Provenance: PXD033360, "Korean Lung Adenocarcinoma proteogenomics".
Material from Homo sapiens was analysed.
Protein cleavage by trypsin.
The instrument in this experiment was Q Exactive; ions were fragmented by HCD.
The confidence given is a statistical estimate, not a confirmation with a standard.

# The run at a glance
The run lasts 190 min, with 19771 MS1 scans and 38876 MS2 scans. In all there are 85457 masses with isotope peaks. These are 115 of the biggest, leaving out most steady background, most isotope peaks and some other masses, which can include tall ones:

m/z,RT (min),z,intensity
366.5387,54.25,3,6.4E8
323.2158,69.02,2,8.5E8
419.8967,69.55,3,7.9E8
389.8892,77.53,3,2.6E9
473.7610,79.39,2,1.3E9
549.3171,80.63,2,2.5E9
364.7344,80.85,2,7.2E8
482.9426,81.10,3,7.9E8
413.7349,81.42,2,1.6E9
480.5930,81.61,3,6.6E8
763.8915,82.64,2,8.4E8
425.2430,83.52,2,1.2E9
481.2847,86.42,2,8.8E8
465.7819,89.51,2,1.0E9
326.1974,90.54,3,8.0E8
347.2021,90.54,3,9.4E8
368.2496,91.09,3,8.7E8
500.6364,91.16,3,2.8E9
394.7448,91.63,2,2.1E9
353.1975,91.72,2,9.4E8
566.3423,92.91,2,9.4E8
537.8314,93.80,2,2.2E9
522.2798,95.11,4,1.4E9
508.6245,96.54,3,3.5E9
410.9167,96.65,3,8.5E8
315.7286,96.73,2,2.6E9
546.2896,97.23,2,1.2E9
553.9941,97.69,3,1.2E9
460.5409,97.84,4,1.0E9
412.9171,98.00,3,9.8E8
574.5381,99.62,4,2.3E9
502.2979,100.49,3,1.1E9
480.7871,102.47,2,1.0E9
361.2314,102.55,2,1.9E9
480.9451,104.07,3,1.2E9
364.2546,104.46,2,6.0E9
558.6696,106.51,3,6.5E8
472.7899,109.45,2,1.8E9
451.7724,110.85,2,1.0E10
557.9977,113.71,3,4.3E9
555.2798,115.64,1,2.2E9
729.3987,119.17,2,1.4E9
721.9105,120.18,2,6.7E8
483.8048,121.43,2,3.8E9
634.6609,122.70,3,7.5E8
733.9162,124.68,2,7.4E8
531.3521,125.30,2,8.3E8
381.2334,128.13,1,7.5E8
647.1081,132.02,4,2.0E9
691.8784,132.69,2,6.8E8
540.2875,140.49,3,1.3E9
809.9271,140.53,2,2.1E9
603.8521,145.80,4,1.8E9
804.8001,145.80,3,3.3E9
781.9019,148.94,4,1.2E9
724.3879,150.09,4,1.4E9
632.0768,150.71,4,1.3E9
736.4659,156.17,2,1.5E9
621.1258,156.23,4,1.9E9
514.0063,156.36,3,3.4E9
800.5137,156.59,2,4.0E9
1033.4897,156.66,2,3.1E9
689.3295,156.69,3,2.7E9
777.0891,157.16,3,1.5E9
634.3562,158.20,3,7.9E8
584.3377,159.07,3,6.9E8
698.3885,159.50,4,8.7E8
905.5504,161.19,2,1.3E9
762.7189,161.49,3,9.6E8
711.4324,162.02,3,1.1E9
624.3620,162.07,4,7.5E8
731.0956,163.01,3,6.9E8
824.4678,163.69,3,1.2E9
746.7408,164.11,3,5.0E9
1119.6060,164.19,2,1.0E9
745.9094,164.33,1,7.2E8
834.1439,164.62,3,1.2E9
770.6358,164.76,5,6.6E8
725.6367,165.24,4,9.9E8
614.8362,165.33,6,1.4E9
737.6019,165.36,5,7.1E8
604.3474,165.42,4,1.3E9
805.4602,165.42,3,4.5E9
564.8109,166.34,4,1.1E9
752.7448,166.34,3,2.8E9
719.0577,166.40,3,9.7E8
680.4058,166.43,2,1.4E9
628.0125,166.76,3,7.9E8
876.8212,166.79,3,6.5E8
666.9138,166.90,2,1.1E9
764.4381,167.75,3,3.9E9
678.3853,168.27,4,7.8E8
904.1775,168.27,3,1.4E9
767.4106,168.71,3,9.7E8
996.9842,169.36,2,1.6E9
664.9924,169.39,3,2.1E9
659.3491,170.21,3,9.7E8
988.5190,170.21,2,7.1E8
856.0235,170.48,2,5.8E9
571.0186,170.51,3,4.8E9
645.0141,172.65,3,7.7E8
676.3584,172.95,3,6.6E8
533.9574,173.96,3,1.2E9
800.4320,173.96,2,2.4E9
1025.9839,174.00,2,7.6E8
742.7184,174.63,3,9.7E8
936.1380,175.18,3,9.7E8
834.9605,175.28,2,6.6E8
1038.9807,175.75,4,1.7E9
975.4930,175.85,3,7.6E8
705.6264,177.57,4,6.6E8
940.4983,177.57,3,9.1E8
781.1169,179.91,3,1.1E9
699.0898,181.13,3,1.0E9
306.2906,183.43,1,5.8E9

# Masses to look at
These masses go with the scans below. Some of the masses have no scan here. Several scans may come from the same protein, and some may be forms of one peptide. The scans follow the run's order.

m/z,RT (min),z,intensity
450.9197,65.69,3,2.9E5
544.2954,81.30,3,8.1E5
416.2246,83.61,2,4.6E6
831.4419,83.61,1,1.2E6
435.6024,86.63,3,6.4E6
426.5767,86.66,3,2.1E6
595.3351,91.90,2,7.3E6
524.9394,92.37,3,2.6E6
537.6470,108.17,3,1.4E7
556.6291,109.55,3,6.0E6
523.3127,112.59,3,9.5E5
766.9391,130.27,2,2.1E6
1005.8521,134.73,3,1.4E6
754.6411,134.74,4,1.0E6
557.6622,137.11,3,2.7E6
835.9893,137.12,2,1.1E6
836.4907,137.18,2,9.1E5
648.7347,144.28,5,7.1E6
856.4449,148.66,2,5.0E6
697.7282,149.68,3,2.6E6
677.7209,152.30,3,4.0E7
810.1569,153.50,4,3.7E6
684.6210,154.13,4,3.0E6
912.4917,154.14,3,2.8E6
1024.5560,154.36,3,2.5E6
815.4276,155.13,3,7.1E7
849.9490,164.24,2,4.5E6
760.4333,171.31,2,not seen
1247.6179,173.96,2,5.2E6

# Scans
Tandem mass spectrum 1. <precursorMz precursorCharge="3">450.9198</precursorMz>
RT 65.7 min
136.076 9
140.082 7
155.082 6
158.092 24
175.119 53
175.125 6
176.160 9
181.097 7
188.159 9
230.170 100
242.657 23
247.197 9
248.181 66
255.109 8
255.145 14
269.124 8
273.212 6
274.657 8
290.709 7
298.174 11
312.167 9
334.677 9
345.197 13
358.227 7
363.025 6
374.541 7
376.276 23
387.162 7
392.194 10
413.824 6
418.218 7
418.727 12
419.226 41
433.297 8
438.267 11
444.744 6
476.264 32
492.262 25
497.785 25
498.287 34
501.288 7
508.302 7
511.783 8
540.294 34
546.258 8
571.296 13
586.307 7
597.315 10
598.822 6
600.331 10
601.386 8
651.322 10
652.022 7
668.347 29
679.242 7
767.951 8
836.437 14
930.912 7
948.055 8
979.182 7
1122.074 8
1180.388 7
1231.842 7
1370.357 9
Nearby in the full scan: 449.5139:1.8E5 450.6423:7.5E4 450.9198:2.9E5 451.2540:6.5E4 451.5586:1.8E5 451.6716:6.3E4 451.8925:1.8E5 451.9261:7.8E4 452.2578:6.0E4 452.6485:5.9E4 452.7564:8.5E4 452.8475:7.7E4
Best match: (tmt)-ERPAPGNAGPR - 0.99
Protein: Kinase non-catalytic C-lobe domain-containing protein 1 (KNDC1, Q76NI1)
Fragment ions:
mz,ion
175.119,y1
571.296,y6
668.347,y7
334.677,y7²⁺
836.437,y9
476.264,b7²⁺
511.783,b8²⁺
540.294,b9²⁺
158.092,y1-NH3
255.145,y2-NH3
312.167,y3-NH3
651.322,y7-NH3
498.287,b2-NH3
298.174,b3-NH3²⁺
269.124,internal PGN
230.170,whole tag

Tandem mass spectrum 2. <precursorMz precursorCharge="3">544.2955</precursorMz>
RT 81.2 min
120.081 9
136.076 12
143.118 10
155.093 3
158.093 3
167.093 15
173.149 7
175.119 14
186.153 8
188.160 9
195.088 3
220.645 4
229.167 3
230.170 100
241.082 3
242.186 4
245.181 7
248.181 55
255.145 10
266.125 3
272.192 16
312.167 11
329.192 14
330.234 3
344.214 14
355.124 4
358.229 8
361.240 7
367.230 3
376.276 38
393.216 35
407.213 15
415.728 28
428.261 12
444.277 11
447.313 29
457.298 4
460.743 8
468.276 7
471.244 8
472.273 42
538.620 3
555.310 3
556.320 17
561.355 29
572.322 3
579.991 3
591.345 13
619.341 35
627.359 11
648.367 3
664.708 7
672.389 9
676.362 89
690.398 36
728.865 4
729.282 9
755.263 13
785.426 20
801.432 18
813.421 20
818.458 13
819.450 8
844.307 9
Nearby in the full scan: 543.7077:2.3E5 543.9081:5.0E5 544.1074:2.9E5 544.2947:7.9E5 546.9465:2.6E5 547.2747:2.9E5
Best match: (tmt)-NQFGHQENAK(tmt) - 0.99
Protein: Glutathione peroxidase 1 (GPX1, P07203)
Fragment ions:
mz,ion
376.276,y1
447.313,y2
561.355,y3
690.398,y4
818.458,y5
344.214,b1
472.273,b2
619.341,b3
676.362,b4
813.421,b5
407.213,b5²⁺
471.244,b6²⁺
672.389,y4-H2O
801.432,y5-NH3
444.277,a2
591.345,a3
648.367,a4
785.426,a5
538.620,parent-NH3³⁺
167.093,internal GH-CO
195.088,internal GH
266.125,internal HQ
120.081,F immonium
230.170,whole tag

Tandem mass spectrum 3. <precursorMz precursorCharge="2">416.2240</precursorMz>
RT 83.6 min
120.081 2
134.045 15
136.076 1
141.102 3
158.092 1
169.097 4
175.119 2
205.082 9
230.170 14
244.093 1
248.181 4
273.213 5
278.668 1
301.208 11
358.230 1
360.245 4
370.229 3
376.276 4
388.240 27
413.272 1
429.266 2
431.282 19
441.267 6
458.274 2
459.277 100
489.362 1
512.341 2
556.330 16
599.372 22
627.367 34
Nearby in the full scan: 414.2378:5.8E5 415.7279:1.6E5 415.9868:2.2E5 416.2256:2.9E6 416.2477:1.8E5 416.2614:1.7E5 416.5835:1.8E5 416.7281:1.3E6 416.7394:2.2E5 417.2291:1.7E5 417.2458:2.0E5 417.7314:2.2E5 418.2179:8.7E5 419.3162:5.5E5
Best match: (tmt)-ASAPAAD - 0.99
Protein: PDZ and LIM domain protein 7 (PDLIM7, Q9NR12)
Fragment ions:
mz,ion
134.045,y1
205.082,y2
301.208,b1
388.240,b2
459.277,b3
556.330,b4
627.367,b5
370.229,b2-H2O
441.267,b3-H2O
273.213,a1
360.245,a2
431.282,a3
599.372,a5
141.102,internal AP-CO
169.097,internal AP
230.170,whole tag

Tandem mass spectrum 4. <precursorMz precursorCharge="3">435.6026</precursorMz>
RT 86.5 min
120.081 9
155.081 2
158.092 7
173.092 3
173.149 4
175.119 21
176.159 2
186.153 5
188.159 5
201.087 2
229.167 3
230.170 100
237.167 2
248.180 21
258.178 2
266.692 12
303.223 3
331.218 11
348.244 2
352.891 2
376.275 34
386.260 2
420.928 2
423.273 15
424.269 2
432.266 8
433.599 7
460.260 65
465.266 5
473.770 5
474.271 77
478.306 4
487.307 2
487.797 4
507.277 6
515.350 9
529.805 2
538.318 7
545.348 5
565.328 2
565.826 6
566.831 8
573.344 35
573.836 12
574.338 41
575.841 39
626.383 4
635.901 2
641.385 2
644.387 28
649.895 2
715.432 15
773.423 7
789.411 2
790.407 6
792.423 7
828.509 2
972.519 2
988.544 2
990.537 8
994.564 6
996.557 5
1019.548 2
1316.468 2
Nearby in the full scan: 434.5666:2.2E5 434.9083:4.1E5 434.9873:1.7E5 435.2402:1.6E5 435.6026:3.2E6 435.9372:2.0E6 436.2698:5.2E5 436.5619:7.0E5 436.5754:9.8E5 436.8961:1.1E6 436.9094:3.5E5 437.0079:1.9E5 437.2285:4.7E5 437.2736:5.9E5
Best match: (tmt)-TEIAERK(tmt) - 0.65 / (tmt)-TELAREK(tmt) - 0.30
More than one peptide fits the precursor and some of the fragments.
Protein: Factor VII-activating protease (HABP2, Q14520), if the peptide is right
Fragment ions, assuming the first:
mz,ion
376.275,y1
266.692,y2²⁺
423.273,y5²⁺
487.797,y6²⁺
331.218,b1
460.260,b2
573.344,b3
644.387,b4
773.423,b5
465.266,b6²⁺
515.350,y2-NH3
258.178,y2-NH3²⁺
715.432,y4-NH3
828.509,y5-NH3
303.223,a1
432.266,a2
545.348,a3
230.170,whole tag

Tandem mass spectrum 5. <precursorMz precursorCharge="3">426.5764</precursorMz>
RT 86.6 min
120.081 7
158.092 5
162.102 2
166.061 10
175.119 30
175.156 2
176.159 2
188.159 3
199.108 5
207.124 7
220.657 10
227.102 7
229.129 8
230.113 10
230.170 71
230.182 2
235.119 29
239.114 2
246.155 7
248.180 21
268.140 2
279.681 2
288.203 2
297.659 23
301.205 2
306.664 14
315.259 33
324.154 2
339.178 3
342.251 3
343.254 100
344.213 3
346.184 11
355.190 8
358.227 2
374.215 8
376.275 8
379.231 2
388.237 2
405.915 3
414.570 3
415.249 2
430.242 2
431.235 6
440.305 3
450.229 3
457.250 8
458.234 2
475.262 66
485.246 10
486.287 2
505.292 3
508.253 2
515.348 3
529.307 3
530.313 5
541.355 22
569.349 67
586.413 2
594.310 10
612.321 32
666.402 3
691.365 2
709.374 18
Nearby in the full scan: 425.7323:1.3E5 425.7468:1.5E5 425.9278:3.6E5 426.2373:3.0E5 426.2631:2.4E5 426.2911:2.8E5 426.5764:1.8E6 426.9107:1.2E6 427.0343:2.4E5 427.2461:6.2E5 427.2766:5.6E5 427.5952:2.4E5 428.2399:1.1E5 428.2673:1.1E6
Best match: (tmt)-IPEPHTQAR - 0.99
Protein: Protein AHNAK2 (AHNAK2, Q8IVF2)
Fragment ions:
mz,ion
175.119,y1
246.155,y2
374.215,y3
475.262,y4
612.321,y5
306.664,y5²⁺
709.374,y6
355.190,y6²⁺
343.254,b1
440.305,b2
569.349,b3
666.402,b4
158.092,y1-NH3
229.129,y2-NH3
457.250,y4-H2O
458.234,y4-NH3
594.310,y5-H2O
297.659,y5-H2O²⁺
691.365,y6-H2O
346.184,y6-H2O²⁺
315.259,a1
541.355,a3
199.108,internal PE-CO
207.124,internal PH-CO
227.102,internal PE
230.113,internal TQ
235.119,internal PH
239.114,internal HT
324.154,internal PEP
230.170,whole tag

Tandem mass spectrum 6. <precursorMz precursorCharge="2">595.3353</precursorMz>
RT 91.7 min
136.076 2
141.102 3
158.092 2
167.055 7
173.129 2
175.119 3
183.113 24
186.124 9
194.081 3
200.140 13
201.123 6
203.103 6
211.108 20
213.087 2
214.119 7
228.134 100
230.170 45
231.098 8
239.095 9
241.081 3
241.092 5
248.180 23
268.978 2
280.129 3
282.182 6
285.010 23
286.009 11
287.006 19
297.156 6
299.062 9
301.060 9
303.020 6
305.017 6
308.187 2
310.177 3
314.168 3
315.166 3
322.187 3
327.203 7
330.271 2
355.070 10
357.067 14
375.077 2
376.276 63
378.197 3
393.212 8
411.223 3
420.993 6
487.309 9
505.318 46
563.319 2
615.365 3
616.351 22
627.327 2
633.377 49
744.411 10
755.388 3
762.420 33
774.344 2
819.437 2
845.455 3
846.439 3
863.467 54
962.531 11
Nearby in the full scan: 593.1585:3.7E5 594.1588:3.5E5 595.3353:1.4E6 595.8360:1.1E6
Best match: LNVTEQEK(tmt) - 0.99
Protein: Alpha-enolase (ENO1, P06733)
Fragment ions:
mz,ion
376.276,y1
505.318,y2
633.377,y3
762.420,y4
863.467,y5
962.531,y6
228.134,b2
327.203,b3
487.309,y2-H2O
615.365,y3-H2O
616.351,y3-NH3
744.411,y4-H2O
845.455,y5-H2O
846.439,y5-NH3
211.108,b2-NH3
310.177,b3-NH3
411.223,b4-NH3
200.140,a2
173.129,internal VT-CO
183.113,internal VT-H2O
186.124,internal NV-CO
201.123,internal VT
203.103,internal TE-CO
213.087,internal TE-H2O
214.119,internal NV
231.098,internal TE
297.156,internal NVT-H2O
315.166,internal NVT
230.170,whole tag

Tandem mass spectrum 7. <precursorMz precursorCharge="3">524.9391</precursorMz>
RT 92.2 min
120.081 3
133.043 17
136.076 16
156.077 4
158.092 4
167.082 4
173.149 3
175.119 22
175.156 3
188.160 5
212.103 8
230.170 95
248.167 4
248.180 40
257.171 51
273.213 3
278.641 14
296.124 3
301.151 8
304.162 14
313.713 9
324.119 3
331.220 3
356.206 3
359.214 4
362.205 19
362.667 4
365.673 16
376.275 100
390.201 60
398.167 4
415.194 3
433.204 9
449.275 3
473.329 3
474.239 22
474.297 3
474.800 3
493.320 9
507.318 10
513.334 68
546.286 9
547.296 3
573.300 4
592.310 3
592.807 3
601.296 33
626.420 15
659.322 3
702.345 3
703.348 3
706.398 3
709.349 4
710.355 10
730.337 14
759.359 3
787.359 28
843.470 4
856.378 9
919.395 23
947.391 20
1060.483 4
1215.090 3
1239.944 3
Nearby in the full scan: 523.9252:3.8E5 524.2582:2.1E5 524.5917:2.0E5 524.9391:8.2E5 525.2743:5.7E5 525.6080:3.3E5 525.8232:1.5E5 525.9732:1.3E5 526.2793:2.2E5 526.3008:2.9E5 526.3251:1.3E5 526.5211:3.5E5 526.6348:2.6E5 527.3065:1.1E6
Best match: (tmt)-C(cam)PNEGC(cam)LHK(tmt) - 0.99
Protein: TNF receptor-associated factor 6 (TRAF6, Q9Y4K3)
Fragment ions:
mz,ion
376.275,y1
513.334,y2
257.171,y2²⁺
626.420,y3
313.713,y3²⁺
843.470,y5
592.310,y8²⁺
390.201,b1
601.296,b3
730.337,b4
787.359,b5
947.391,b6
1060.483,b7
362.205,a1
573.300,a3
702.345,a4
919.395,a6
212.103,internal PN
398.167,internal PNEG
133.043,C(cam) immonium
230.170,whole tag
592.807,y8²⁺+i

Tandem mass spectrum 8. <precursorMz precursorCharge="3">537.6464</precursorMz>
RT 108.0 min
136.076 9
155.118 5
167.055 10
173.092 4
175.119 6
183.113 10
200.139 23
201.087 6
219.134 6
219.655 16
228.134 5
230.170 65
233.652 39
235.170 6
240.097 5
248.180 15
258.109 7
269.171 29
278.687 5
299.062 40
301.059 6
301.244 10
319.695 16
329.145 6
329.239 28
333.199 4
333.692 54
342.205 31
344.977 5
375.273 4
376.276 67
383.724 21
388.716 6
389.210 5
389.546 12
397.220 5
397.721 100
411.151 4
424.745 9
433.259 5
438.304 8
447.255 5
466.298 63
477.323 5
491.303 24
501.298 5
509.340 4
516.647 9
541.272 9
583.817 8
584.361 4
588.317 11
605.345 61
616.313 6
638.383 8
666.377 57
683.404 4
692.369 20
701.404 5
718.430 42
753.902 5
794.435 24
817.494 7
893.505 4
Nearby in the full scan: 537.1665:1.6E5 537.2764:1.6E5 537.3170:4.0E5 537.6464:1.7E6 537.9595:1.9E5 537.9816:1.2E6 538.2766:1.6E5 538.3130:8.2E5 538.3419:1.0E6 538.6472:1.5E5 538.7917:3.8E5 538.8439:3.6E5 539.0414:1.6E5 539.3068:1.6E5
Best match: (tmt)-VHAEQVLNDK(tmt) - 0.99
Protein: Melanoma inhibitory activity protein 2 (MIA2, Q96PC5) (or a close relative)
Fragment ions:
mz,ion
376.276,y1
491.303,y2
605.345,y3
718.430,y4
817.494,y5
329.239,b1
466.298,b2
233.652,b2²⁺
269.171,b3²⁺
666.377,b4
333.692,b4²⁺
794.435,b5
397.721,b5²⁺
893.505,b6
447.255,b6²⁺
588.317,y3-NH3
701.404,y4-NH3
388.716,b5-H2O²⁺
389.210,b5-NH3²⁺
301.244,a1
438.304,a2
509.340,a3
638.383,a4
173.092,internal AE-CO
200.139,internal QV-CO
201.087,internal AE
228.134,internal QV
240.097,internal EQ-H2O
258.109,internal EQ
329.145,internal AEQ
230.170,whole tag

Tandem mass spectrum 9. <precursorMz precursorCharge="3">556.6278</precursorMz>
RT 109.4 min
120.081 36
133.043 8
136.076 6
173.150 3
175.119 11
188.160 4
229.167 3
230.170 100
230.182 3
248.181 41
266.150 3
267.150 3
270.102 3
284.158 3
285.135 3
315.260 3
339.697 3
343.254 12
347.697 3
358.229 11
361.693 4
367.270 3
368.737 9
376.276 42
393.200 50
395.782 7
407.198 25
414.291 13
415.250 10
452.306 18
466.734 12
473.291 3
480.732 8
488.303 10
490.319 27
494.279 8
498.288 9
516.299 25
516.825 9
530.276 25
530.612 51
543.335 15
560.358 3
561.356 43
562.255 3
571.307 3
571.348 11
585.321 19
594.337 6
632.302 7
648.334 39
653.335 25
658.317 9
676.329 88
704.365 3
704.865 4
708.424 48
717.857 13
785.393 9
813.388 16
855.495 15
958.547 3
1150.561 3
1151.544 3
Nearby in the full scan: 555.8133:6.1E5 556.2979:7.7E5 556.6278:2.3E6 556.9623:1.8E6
Best match: (tmt)-QGTC(cam)HFFANK(tmt) - 0.99
Protein: Collagen alpha-4(IV) chain (COL4A4, P53420)
Fragment ions:
mz,ion
376.276,y1
490.319,y2
561.356,y3
708.424,y4
855.495,y5
358.229,b1
415.250,b2
516.299,b3
676.329,b4
813.388,b5
407.198,b5²⁺
480.732,b6²⁺
473.291,y2-NH3
498.288,b3-H2O
658.317,b4-H2O
488.303,a3
648.334,a4
785.393,a5
285.135,internal HF
120.081,F immonium
133.043,C(cam) immonium
230.170,whole tag

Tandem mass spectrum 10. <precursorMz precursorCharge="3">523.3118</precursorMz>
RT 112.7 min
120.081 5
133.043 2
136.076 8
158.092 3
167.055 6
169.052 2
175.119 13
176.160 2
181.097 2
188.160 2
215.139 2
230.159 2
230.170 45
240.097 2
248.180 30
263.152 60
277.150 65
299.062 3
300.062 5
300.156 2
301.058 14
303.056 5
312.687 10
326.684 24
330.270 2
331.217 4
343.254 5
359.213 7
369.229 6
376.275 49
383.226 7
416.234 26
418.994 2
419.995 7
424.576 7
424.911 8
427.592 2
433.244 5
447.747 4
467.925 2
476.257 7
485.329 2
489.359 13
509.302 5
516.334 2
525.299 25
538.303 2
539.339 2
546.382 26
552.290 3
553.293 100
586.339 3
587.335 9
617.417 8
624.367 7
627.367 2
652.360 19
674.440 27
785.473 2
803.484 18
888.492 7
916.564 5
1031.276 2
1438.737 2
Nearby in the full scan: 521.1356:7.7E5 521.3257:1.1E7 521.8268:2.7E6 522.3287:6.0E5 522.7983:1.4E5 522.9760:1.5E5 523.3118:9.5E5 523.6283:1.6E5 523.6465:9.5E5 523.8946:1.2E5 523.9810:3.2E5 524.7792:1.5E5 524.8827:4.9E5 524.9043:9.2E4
Best match: (tmt)-EGHVLEGAGLK(tmt) - 0.99
Protein: Protein AHNAK2 (AHNAK2, Q8IVF2)
Fragment ions:
mz,ion
376.275,y1
489.359,y2
546.382,y3
617.417,y4
674.440,y5
803.484,y6
916.564,y7
359.213,b1
416.234,b2
553.293,b3
277.150,b3²⁺
652.360,b4
326.684,b4²⁺
383.226,b5²⁺
447.747,b6²⁺
476.257,b7²⁺
785.473,y6-H2O
331.217,a1
525.299,a3
624.367,a4
300.156,internal LEG
230.170,whole tag

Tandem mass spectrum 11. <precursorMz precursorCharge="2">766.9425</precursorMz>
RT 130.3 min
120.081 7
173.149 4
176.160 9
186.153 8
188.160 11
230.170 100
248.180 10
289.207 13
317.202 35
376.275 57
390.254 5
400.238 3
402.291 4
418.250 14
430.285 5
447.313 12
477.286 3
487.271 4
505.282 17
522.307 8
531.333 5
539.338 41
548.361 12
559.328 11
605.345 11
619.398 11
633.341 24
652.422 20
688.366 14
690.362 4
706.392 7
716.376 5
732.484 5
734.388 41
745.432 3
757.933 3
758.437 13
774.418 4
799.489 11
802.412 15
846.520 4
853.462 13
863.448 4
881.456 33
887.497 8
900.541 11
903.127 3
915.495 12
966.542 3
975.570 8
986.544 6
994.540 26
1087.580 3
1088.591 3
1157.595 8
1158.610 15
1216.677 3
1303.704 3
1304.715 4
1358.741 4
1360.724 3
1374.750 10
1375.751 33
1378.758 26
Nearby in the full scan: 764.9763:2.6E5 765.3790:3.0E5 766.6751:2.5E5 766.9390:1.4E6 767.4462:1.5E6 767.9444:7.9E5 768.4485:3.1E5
Best match: (tmt)-STSQTFIYK(tmt) - 0.99
Protein: Lysine-specific histone demethylase 1A (KDM1A, O60341)
Fragment ions:
mz,ion
376.275,y1
539.338,y2
652.422,y3
799.489,y4
900.541,y5
1216.677,y8
317.202,b1
418.250,b2
505.282,b3
633.341,b4
734.388,b5
881.456,b6
994.540,b7
1157.595,b8
522.307,y2-NH3
400.238,b2-H2O
487.271,b3-H2O
716.376,b5-H2O
863.448,b6-H2O
289.207,a1
390.254,a2
477.286,a3
605.345,a4
706.392,a5
853.462,a6
966.542,a7
757.933,parent-H2O²⁺
120.081,F immonium
230.170,whole tag

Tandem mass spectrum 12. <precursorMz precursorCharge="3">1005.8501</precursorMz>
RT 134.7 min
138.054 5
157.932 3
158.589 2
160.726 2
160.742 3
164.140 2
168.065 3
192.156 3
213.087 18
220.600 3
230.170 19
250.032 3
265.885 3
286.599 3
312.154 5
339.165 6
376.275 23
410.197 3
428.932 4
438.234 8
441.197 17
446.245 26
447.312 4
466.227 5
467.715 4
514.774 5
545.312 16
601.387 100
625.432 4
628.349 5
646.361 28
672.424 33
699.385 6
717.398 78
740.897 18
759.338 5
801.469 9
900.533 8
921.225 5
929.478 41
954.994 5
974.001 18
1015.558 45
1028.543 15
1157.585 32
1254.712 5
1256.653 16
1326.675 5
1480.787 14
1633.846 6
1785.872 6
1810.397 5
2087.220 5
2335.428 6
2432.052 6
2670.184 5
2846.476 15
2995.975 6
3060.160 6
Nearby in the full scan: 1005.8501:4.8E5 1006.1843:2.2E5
Best match: (tmt)-TDVTAPDVEVSQPGM(ox)EVDVEAPGAK(tmt) - 0.98
Protein: Protein AHNAK2 (AHNAK2, Q8IVF2)
Fragment ions:
mz,ion
376.275,y1
447.312,y2
601.387,y4
672.424,y5
801.469,y6
900.533,y7
1015.558,y8
446.245,b2
545.312,b3
646.361,b4
717.398,b5
929.478,b7
1028.543,b8
1157.585,b9
1256.653,b10
1480.787,y13-CH4SO
628.349,b4-H2O
699.385,b5-H2O
213.087,internal PD
312.154,internal PDV
441.197,internal PDVE
230.170,whole tag

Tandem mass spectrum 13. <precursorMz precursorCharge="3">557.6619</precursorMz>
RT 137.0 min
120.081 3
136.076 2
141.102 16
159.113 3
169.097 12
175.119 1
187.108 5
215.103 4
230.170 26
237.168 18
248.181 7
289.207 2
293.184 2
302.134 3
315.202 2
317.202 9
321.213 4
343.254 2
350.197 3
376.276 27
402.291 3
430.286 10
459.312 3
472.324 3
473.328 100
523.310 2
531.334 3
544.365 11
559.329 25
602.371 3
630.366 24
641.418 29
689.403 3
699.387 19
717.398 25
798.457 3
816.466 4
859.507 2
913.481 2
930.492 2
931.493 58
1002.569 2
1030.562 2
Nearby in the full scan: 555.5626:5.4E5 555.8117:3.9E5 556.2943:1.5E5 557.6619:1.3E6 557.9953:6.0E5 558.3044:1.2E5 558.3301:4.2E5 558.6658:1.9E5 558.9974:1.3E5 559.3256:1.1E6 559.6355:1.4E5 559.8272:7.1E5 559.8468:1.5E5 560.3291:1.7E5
Best match: (tmt)-SIEASVDVPAPK(tmt) - 0.99
Protein: Protein AHNAK2 (AHNAK2, Q8IVF2)
Fragment ions:
mz,ion
376.276,y1
473.328,y2
237.168,y2²⁺
544.365,y3
641.418,y4
321.213,y4²⁺
317.202,b1
430.286,b2
559.329,b3
630.366,b4
717.398,b5
816.466,b6
931.493,b7
1030.562,b8
699.387,b5-H2O
798.457,b6-H2O
913.481,b7-H2O
289.207,a1
402.291,a2
531.334,a3
602.371,a4
689.403,a5
1002.569,a8
141.102,internal PA-CO
159.113,internal SV-CO
169.097,internal PA
187.108,internal SV
215.103,internal VD
302.134,internal SVD
230.170,whole tag

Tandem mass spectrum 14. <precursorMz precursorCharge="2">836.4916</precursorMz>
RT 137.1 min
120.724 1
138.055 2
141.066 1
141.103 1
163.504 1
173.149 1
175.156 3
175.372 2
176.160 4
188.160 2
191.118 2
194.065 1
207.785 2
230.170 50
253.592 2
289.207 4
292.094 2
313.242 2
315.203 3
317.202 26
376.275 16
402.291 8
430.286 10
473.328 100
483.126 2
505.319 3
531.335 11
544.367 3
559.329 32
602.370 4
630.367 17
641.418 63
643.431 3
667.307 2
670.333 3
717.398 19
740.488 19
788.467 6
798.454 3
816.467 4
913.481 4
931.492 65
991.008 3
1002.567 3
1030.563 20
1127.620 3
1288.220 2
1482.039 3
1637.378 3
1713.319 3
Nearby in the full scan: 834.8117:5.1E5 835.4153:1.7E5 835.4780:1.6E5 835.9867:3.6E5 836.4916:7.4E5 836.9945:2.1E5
Best match: (tmt)-SIEASVDVPAPK(tmt) isolated at M+1 - 0.99
Protein: Protein AHNAK2 (AHNAK2, Q8IVF2)
Fragment ions:
mz,ion
376.275,y1
473.328,y2
544.367,y3
641.418,y4
740.488,y5
317.202,b1
430.286,b2
559.329,b3
630.367,b4
717.398,b5
816.467,b6
931.492,b7
1030.563,b8
1127.620,b9
798.454,b6-H2O
913.481,b7-H2O
289.207,a1
402.291,a2
531.335,a3
602.370,a4
788.467,a6
1002.567,a8
230.170,whole tag

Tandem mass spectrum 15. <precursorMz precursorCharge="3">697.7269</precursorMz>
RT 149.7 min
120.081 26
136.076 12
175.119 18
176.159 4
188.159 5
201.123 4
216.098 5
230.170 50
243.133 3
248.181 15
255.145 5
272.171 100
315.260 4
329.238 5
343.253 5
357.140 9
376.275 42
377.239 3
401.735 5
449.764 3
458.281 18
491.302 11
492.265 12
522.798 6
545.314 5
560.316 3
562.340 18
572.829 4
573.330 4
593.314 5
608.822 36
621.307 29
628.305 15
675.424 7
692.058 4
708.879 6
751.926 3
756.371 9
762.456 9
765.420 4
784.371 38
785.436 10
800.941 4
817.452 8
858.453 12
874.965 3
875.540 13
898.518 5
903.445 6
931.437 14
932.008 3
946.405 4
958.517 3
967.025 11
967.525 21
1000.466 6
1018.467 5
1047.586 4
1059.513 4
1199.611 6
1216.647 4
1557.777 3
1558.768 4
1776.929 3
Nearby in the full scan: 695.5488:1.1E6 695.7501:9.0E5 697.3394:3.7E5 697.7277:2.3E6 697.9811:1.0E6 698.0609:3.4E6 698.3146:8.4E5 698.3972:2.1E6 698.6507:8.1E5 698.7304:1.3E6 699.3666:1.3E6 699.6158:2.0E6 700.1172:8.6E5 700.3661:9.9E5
Best match: (tmt)-LDSTRLEGDLSLADK(tmt) - 0.99
Protein: Protein AHNAK2 (AHNAK2, Q8IVF2)
Fragment ions:
mz,ion
376.275,y1
491.302,y2
562.340,y3
675.424,y4
762.456,y5
875.540,y6
1047.586,y8
817.452,y13²⁺
874.965,y14²⁺
343.253,b1
458.281,b2
545.314,b3
401.735,b5²⁺
522.798,b7²⁺
1216.647,b9
608.822,b9²⁺
708.879,b11²⁺
765.420,b12²⁺
800.941,b13²⁺
858.453,b14²⁺
785.436,b5-NH3
898.518,b6-NH3
449.764,b6-NH3²⁺
1199.611,b9-NH3
315.260,a1
692.058,parent-NH3³⁺
230.170,whole tag

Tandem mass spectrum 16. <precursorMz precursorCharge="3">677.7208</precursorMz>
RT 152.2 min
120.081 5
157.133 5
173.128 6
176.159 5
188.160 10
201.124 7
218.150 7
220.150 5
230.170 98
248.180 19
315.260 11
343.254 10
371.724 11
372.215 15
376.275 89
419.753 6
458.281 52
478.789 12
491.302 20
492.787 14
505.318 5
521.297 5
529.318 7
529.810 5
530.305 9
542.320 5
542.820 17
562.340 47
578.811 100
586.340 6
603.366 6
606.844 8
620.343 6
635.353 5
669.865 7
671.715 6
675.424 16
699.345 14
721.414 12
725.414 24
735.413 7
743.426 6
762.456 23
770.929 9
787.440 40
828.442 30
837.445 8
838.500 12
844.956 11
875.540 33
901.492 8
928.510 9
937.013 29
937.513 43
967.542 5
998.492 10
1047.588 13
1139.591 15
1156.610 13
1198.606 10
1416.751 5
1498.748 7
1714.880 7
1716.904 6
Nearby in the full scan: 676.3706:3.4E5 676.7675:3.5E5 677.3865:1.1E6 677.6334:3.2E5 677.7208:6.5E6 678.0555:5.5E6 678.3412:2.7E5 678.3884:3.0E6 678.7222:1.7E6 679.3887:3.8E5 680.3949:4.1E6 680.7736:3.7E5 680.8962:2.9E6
Best match: (tmt)-LDAGRLEGDLSLADK(tmt) - 0.95
Protein: Protein AHNAK2 (AHNAK2, Q8IVF2)
Fragment ions:
mz,ion
376.275,y1
491.302,y2
562.340,y3
675.424,y4
762.456,y5
875.540,y6
1047.588,y8
787.440,y13²⁺
844.956,y14²⁺
343.254,b1
458.281,b2
529.318,b3
586.340,b4
371.724,b5²⁺
492.787,b7²⁺
521.297,b8²⁺
1156.610,b9
578.811,b9²⁺
635.353,b10²⁺
735.413,b12²⁺
770.929,b13²⁺
828.442,b14²⁺
725.414,b5-NH3
838.500,b6-NH3
419.753,b6-NH3²⁺
967.542,b7-NH3
1139.591,b9-NH3
669.865,b11-H2O²⁺
315.260,a1
671.715,parent-H2O³⁺
173.128,internal LS-CO
201.124,internal LS
230.170,whole tag

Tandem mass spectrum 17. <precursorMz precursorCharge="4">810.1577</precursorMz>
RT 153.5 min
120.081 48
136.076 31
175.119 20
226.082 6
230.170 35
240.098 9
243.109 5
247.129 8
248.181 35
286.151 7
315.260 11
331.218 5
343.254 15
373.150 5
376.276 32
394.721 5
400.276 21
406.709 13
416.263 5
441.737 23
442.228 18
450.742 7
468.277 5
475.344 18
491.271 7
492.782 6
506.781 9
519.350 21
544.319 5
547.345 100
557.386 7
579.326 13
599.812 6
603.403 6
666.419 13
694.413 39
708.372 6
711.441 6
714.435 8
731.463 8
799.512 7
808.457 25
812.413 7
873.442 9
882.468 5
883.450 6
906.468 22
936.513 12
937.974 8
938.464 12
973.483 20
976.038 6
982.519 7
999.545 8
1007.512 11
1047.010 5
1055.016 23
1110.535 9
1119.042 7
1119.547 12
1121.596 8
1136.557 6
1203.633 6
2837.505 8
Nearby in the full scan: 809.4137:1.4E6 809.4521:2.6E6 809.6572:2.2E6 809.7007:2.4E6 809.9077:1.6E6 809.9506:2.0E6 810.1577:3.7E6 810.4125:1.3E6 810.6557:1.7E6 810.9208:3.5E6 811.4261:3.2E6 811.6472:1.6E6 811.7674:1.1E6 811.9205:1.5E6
Best match: (tmt)-IGFFNQQYAEQLRM(ox)EETPTEYLQR isolated at M+1 - 0.90
Protein: ATP-binding cassette sub-family F member 1 (ABCF1, Q8NE71)
Fragment ions:
mz,ion
175.119,y1
416.263,y3
579.326,y4
708.372,y5
906.468,y7
1007.512,y8
1136.557,y9
343.254,b1
400.276,b2
547.345,b3
694.413,b4
808.457,b5
936.513,b6
286.151,y2-NH3
315.260,a1
519.350,a3
666.419,a4
243.109,internal NQ
442.228,internal AEQL
120.081,F immonium
136.076,Y immonium
230.170,whole tag

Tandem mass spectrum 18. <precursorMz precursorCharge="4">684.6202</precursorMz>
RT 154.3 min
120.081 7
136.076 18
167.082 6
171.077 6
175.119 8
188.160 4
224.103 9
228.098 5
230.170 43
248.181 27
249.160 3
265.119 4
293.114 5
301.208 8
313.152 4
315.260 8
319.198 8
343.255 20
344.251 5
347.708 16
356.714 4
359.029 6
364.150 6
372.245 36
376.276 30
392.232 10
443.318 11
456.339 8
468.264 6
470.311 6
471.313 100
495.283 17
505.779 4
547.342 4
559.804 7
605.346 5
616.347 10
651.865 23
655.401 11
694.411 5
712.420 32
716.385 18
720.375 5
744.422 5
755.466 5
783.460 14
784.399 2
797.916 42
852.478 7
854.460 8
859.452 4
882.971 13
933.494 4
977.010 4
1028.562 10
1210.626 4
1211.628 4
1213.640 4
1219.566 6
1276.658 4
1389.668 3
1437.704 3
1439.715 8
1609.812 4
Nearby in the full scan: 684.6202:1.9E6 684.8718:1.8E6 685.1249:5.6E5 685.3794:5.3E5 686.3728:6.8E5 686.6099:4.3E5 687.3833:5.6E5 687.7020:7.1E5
Best match: (tmt)-AAVPSGASTGIYEALELRDNDK(tmt) - 0.99
Protein: Alpha-enolase (ENO1, P06733)
Fragment ions:
mz,ion
376.276,y1
605.346,y3
720.375,y4
495.283,y6²⁺
559.804,y7²⁺
616.347,y8²⁺
651.865,y9²⁺
716.385,y10²⁺
797.916,y11²⁺
854.460,y12²⁺
882.971,y13²⁺
933.494,y14²⁺
977.010,y15²⁺
301.208,b1
372.245,b2
471.313,b3
655.401,b5
712.420,b6
783.460,b7
1028.562,b10
859.452,y5-NH3
694.411,b6-H2O
852.478,b8-H2O
344.251,a2
443.318,a3
755.466,a7
265.119,internal YE-CO
293.114,internal YE
313.152,internal PSGA
364.150,internal YEA
136.076,Y immonium
230.170,whole tag

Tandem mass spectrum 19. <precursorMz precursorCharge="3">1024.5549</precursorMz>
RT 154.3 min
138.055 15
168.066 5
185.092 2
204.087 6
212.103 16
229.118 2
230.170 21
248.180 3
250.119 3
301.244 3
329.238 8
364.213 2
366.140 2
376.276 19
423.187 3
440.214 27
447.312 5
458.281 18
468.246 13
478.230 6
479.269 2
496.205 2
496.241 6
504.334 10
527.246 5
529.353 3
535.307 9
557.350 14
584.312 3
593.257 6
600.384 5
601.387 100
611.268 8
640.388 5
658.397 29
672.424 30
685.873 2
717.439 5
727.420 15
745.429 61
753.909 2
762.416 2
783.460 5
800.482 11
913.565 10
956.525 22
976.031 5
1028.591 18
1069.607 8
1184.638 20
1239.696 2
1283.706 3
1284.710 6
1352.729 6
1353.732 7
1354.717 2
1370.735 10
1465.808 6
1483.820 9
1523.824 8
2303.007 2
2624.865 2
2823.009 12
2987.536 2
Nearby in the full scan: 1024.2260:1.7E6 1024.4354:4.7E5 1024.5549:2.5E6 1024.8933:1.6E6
Best match: (tmt)-VEVTSPNLDVSLPSM(ox)EVDIQAPGAK(tmt) isolated at M+1 - 0.90 / (tmt)-VEVTSPNLDVSLP(ox)SMEVDIQAPGAK(tmt) isolated at M+1 - 0.10
The peaks do not settle the modification site.
Protein: Protein AHNAK2 (AHNAK2, Q8IVF2)
Fragment ions, assuming the first:
mz,ion
376.276,y1
447.312,y2
504.334,y3
601.387,y4
672.424,y5
800.482,y6
913.565,y7
1028.591,y8
329.238,b1
458.281,b2
557.350,b3
658.397,b4
745.429,b5
956.525,b7
1069.607,b8
1184.638,b9
1283.706,b10
1370.735,b11
1483.820,b12
783.460,y6-NH3
1523.824,y13-CH4SO
640.388,b4-H2O
727.420,b5-H2O
1352.729,b11-H2O
1465.808,b12-H2O
301.244,a1
529.353,a3
717.439,a5
185.092,internal SP
212.103,internal PN
229.118,internal EV
440.214,internal PNLD
230.170,whole tag
1284.710,b10+i
1353.732,b11-H2O+i

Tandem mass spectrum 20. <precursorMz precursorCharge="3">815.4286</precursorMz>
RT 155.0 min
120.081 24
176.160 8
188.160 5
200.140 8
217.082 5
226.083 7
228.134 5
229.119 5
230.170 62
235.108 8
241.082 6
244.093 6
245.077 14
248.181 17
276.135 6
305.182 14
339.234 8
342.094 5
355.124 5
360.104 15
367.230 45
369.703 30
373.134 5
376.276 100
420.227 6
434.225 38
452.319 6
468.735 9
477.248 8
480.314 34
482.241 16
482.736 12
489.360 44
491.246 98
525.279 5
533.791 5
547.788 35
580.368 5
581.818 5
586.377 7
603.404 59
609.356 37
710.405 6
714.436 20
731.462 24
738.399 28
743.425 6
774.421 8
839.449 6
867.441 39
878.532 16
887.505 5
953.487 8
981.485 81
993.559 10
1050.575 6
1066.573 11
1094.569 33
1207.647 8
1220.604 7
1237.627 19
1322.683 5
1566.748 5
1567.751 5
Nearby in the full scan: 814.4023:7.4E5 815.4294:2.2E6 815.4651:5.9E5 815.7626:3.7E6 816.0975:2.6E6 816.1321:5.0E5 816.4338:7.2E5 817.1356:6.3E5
Best match: (tmt)-HIEEENLIDEDFQNLK(tmt) - 0.99
Protein: Mucin-13 (MUC13, Q9H3R2)
Fragment ions:
mz,ion
376.276,y1
489.360,y2
603.404,y3
731.462,y4
878.532,y5
993.559,y6
1237.627,y8
367.230,b1
480.314,b2
609.356,b3
305.182,b3²⁺
738.399,b4
369.703,b4²⁺
867.441,b5
434.225,b5²⁺
981.485,b6
491.246,b6²⁺
1094.569,b7
547.788,b7²⁺
1207.647,b8
1322.683,b9
1566.748,b11
586.377,y3-NH3
714.436,y4-NH3
1220.604,y8-NH3
482.241,b6-H2O²⁺
482.736,b6-NH3²⁺
339.234,a1
452.319,a2
710.405,a4
839.449,a5
953.487,a6
1066.573,a7
200.140,internal NL-CO
217.082,internal DE-CO
226.083,internal EN-H2O
228.134,internal NL
229.119,internal ID
244.093,internal EN
245.077,internal DE
276.135,internal FQ
342.094,internal DED-H2O
355.124,internal EEN-H2O
360.104,internal DED
373.134,internal EEN
120.081,F immonium
230.170,whole tag
1567.751,b11+i

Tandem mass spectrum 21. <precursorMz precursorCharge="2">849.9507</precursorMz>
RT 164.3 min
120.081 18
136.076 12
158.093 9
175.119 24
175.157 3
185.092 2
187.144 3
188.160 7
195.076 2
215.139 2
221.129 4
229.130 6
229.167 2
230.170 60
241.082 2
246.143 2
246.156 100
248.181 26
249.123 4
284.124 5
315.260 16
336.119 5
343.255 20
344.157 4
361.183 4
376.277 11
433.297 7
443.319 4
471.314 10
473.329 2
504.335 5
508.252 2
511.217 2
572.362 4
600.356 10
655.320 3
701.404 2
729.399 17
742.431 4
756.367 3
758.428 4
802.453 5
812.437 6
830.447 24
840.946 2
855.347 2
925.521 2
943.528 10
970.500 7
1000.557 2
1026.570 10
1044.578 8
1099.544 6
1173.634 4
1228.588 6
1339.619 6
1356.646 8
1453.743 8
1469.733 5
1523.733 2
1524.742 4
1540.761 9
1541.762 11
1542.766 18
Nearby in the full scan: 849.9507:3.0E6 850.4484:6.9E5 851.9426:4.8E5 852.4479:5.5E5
Best match: (tmt)-LQEETITFFDAR - 0.99
Protein: Protein AHNAK2 (AHNAK2, Q8IVF2)
Fragment ions:
mz,ion
175.119,y1
246.156,y2
361.183,y3
508.252,y4
655.320,y5
756.367,y6
970.500,y8
1099.544,y9
1228.588,y10
1356.646,y11
343.255,b1
471.314,b2
600.356,b3
729.399,b4
830.447,b5
943.528,b6
1044.578,b7
1453.743,b10
158.093,y1-NH3
229.130,y2-NH3
344.157,y3-NH3
1339.619,y11-NH3
812.437,b5-H2O
925.521,b6-H2O
1026.570,b7-H2O
1173.634,b8-H2O
315.260,a1
443.319,a2
572.362,a3
701.404,a4
802.453,a5
840.946,parent-H2O²⁺
187.144,internal TI-CO
215.139,internal TI
221.129,internal TF-CO
249.123,internal TF
511.217,internal TFFD
120.081,F immonium
230.170,whole tag

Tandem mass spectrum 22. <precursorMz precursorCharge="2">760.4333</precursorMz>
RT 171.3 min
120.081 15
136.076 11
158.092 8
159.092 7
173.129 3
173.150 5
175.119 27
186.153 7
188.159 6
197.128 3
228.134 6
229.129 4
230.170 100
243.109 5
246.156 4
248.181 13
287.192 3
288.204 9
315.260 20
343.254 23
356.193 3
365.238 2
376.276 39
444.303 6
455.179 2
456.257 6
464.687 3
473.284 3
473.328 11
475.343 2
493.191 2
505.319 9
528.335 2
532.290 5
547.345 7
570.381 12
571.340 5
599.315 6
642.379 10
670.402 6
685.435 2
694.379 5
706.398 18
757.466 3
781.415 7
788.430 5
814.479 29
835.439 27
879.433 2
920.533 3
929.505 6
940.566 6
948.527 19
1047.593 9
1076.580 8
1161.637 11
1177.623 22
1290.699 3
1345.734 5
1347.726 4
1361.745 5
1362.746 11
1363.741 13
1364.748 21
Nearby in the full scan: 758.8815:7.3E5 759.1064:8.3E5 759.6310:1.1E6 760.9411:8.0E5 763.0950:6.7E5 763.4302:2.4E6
Best match: (tmt)-ITFDEIVNIAR - 0.90
Protein: Large ribosomal subunit protein uL11 (RPL12, P30050)
Fragment ions:
mz,ion
175.119,y1
246.156,y2
473.284,y4
685.435,y6
814.479,y7
929.505,y8
1076.580,y9
1177.623,y10
343.254,b1
444.303,b2
706.398,b4
835.439,b5
948.527,b6
1047.593,b7
1161.637,b8
158.092,y1-NH3
229.129,y2-NH3
456.257,y4-NH3
315.260,a1
920.533,a6
228.134,internal NI
493.191,internal TFDE
120.081,F immonium
230.170,whole tag

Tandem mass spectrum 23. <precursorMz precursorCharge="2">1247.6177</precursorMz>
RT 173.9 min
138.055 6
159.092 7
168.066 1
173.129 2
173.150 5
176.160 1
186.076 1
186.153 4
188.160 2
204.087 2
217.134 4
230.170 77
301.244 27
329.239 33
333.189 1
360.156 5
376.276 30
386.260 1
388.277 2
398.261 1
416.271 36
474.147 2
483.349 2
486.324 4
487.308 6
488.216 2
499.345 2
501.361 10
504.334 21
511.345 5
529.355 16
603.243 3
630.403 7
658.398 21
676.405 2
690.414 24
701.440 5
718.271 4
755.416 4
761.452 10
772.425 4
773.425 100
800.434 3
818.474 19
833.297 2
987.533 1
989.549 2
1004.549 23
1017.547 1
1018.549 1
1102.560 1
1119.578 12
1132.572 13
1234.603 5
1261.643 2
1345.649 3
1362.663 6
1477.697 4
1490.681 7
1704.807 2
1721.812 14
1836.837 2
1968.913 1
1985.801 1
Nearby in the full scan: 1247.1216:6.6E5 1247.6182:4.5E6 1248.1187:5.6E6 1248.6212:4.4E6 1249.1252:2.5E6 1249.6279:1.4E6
Best match: (tmt)-VSIEDPFDQDDWGAWQK(tmt) - 0.99
Protein: Alpha-enolase (ENO1, P06733)
Fragment ions:
mz,ion
376.276,y1
504.334,y2
690.414,y3
761.452,y4
818.474,y5
1004.549,y6
1119.578,y7
1234.603,y8
1362.663,y9
1477.697,y10
1721.812,y12
1836.837,y13
329.239,b1
416.271,b2
529.355,b3
658.398,b4
773.425,b5
1017.547,b7
1132.572,b8
1490.681,b11
486.324,y2-H2O
487.308,y2-NH3
987.533,y6-NH3
1102.560,y7-NH3
1345.649,y9-NH3
398.261,b2-H2O
511.345,b3-H2O
755.416,b5-H2O
301.244,a1
388.277,a2
501.361,a3
630.403,a4
989.549,a7
360.156,internal DPF
474.147,internal DQDD
488.216,internal PFDQ
603.243,internal PFDQD
718.271,internal PFDQDD
159.092,W immonium
230.170,whole tag
1018.549,b7+i

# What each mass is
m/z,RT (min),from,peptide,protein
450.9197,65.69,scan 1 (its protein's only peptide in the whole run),(tmt)-ERPAPGNAGPR,KNDC1 (rests on one peptide)
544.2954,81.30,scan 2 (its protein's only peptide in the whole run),(tmt)-NQFGHQENAK(tmt),GPX1 (rests on one peptide)
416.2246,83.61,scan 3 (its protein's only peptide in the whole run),(tmt)-ASAPAAD,PDLIM7 (rests on one peptide)
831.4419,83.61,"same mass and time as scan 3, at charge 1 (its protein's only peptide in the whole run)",(tmt)-ASAPAAD,PDLIM7 (rests on one peptide)
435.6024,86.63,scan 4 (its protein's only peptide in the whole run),(tmt)-TEIAERK(tmt) (uncertain),"HABP2, if the peptide is right (rests on one peptide)"
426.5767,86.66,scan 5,(tmt)-IPEPHTQAR,AHNAK2
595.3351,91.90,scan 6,LNVTEQEK(tmt),ENO1
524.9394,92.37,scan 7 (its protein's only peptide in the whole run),(tmt)-C(cam)PNEGC(cam)LHK(tmt),TRAF6 (rests on one peptide)
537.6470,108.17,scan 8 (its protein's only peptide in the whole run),(tmt)-VHAEQVLNDK(tmt),MIA2 (or a close relative) (rests on one peptide)
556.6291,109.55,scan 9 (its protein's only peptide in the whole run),(tmt)-QGTC(cam)HFFANK(tmt),COL4A4 (rests on one peptide)
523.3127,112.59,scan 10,(tmt)-EGHVLEGAGLK(tmt),AHNAK2
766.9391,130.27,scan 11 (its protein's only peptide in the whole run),(tmt)-STSQTFIYK(tmt),KDM1A (rests on one peptide)
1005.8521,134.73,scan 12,(tmt)-TDVTAPDVEVSQPGM(ox)EVDVEAPGAK(tmt),AHNAK2
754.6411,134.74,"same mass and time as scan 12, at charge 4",(tmt)-TDVTAPDVEVSQPGM(ox)EVDVEAPGAK(tmt),AHNAK2
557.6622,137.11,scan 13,(tmt)-SIEASVDVPAPK(tmt),AHNAK2
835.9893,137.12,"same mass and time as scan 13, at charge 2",(tmt)-SIEASVDVPAPK(tmt),AHNAK2
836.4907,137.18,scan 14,(tmt)-SIEASVDVPAPK(tmt) isolated at M+1,AHNAK2
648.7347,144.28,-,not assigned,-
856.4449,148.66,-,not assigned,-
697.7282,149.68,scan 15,(tmt)-LDSTRLEGDLSLADK(tmt),AHNAK2
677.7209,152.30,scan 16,(tmt)-LDAGRLEGDLSLADK(tmt),AHNAK2
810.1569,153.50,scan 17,(tmt)-IGFFNQQYAEQLRM(ox)EETPTEYLQR isolated at M+1,ABCF1
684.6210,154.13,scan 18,(tmt)-AAVPSGASTGIYEALELRDNDK(tmt),ENO1
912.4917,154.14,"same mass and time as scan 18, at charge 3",(tmt)-AAVPSGASTGIYEALELRDNDK(tmt),ENO1
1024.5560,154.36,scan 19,(tmt)-VEVTSPNLDVSLPSM(ox)EVDIQAPGAK(tmt) isolated at M+1 (site uncertain),AHNAK2
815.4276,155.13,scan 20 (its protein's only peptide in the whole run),(tmt)-HIEEENLIDEDFQNLK(tmt),MUC13 (rests on one peptide)
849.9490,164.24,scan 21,(tmt)-LQEETITFFDAR,AHNAK2
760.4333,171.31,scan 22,(tmt)-ITFDEIVNIAR,RPL12
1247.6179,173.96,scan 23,(tmt)-VSIEDPFDQDDWGAWQK(tmt),ENO1

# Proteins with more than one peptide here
- Scans 5, 10, 12, 13, 14, 15, 16, 19 and 21: 8 peptides of Protein AHNAK2 (AHNAK2, Q8IVF2). These scans cover residues 2006-2017, 3095-3119, 3213-3223, 3615-3629, 4415-4454, 5525-5533 and 5726-5737 of its 5795 residues.
- Scans 6, 18 and 23: 3 peptides of Alpha-enolase (ENO1, P06733). These scans cover residues 33-54, 82-89 and 290-306 of its 434 residues.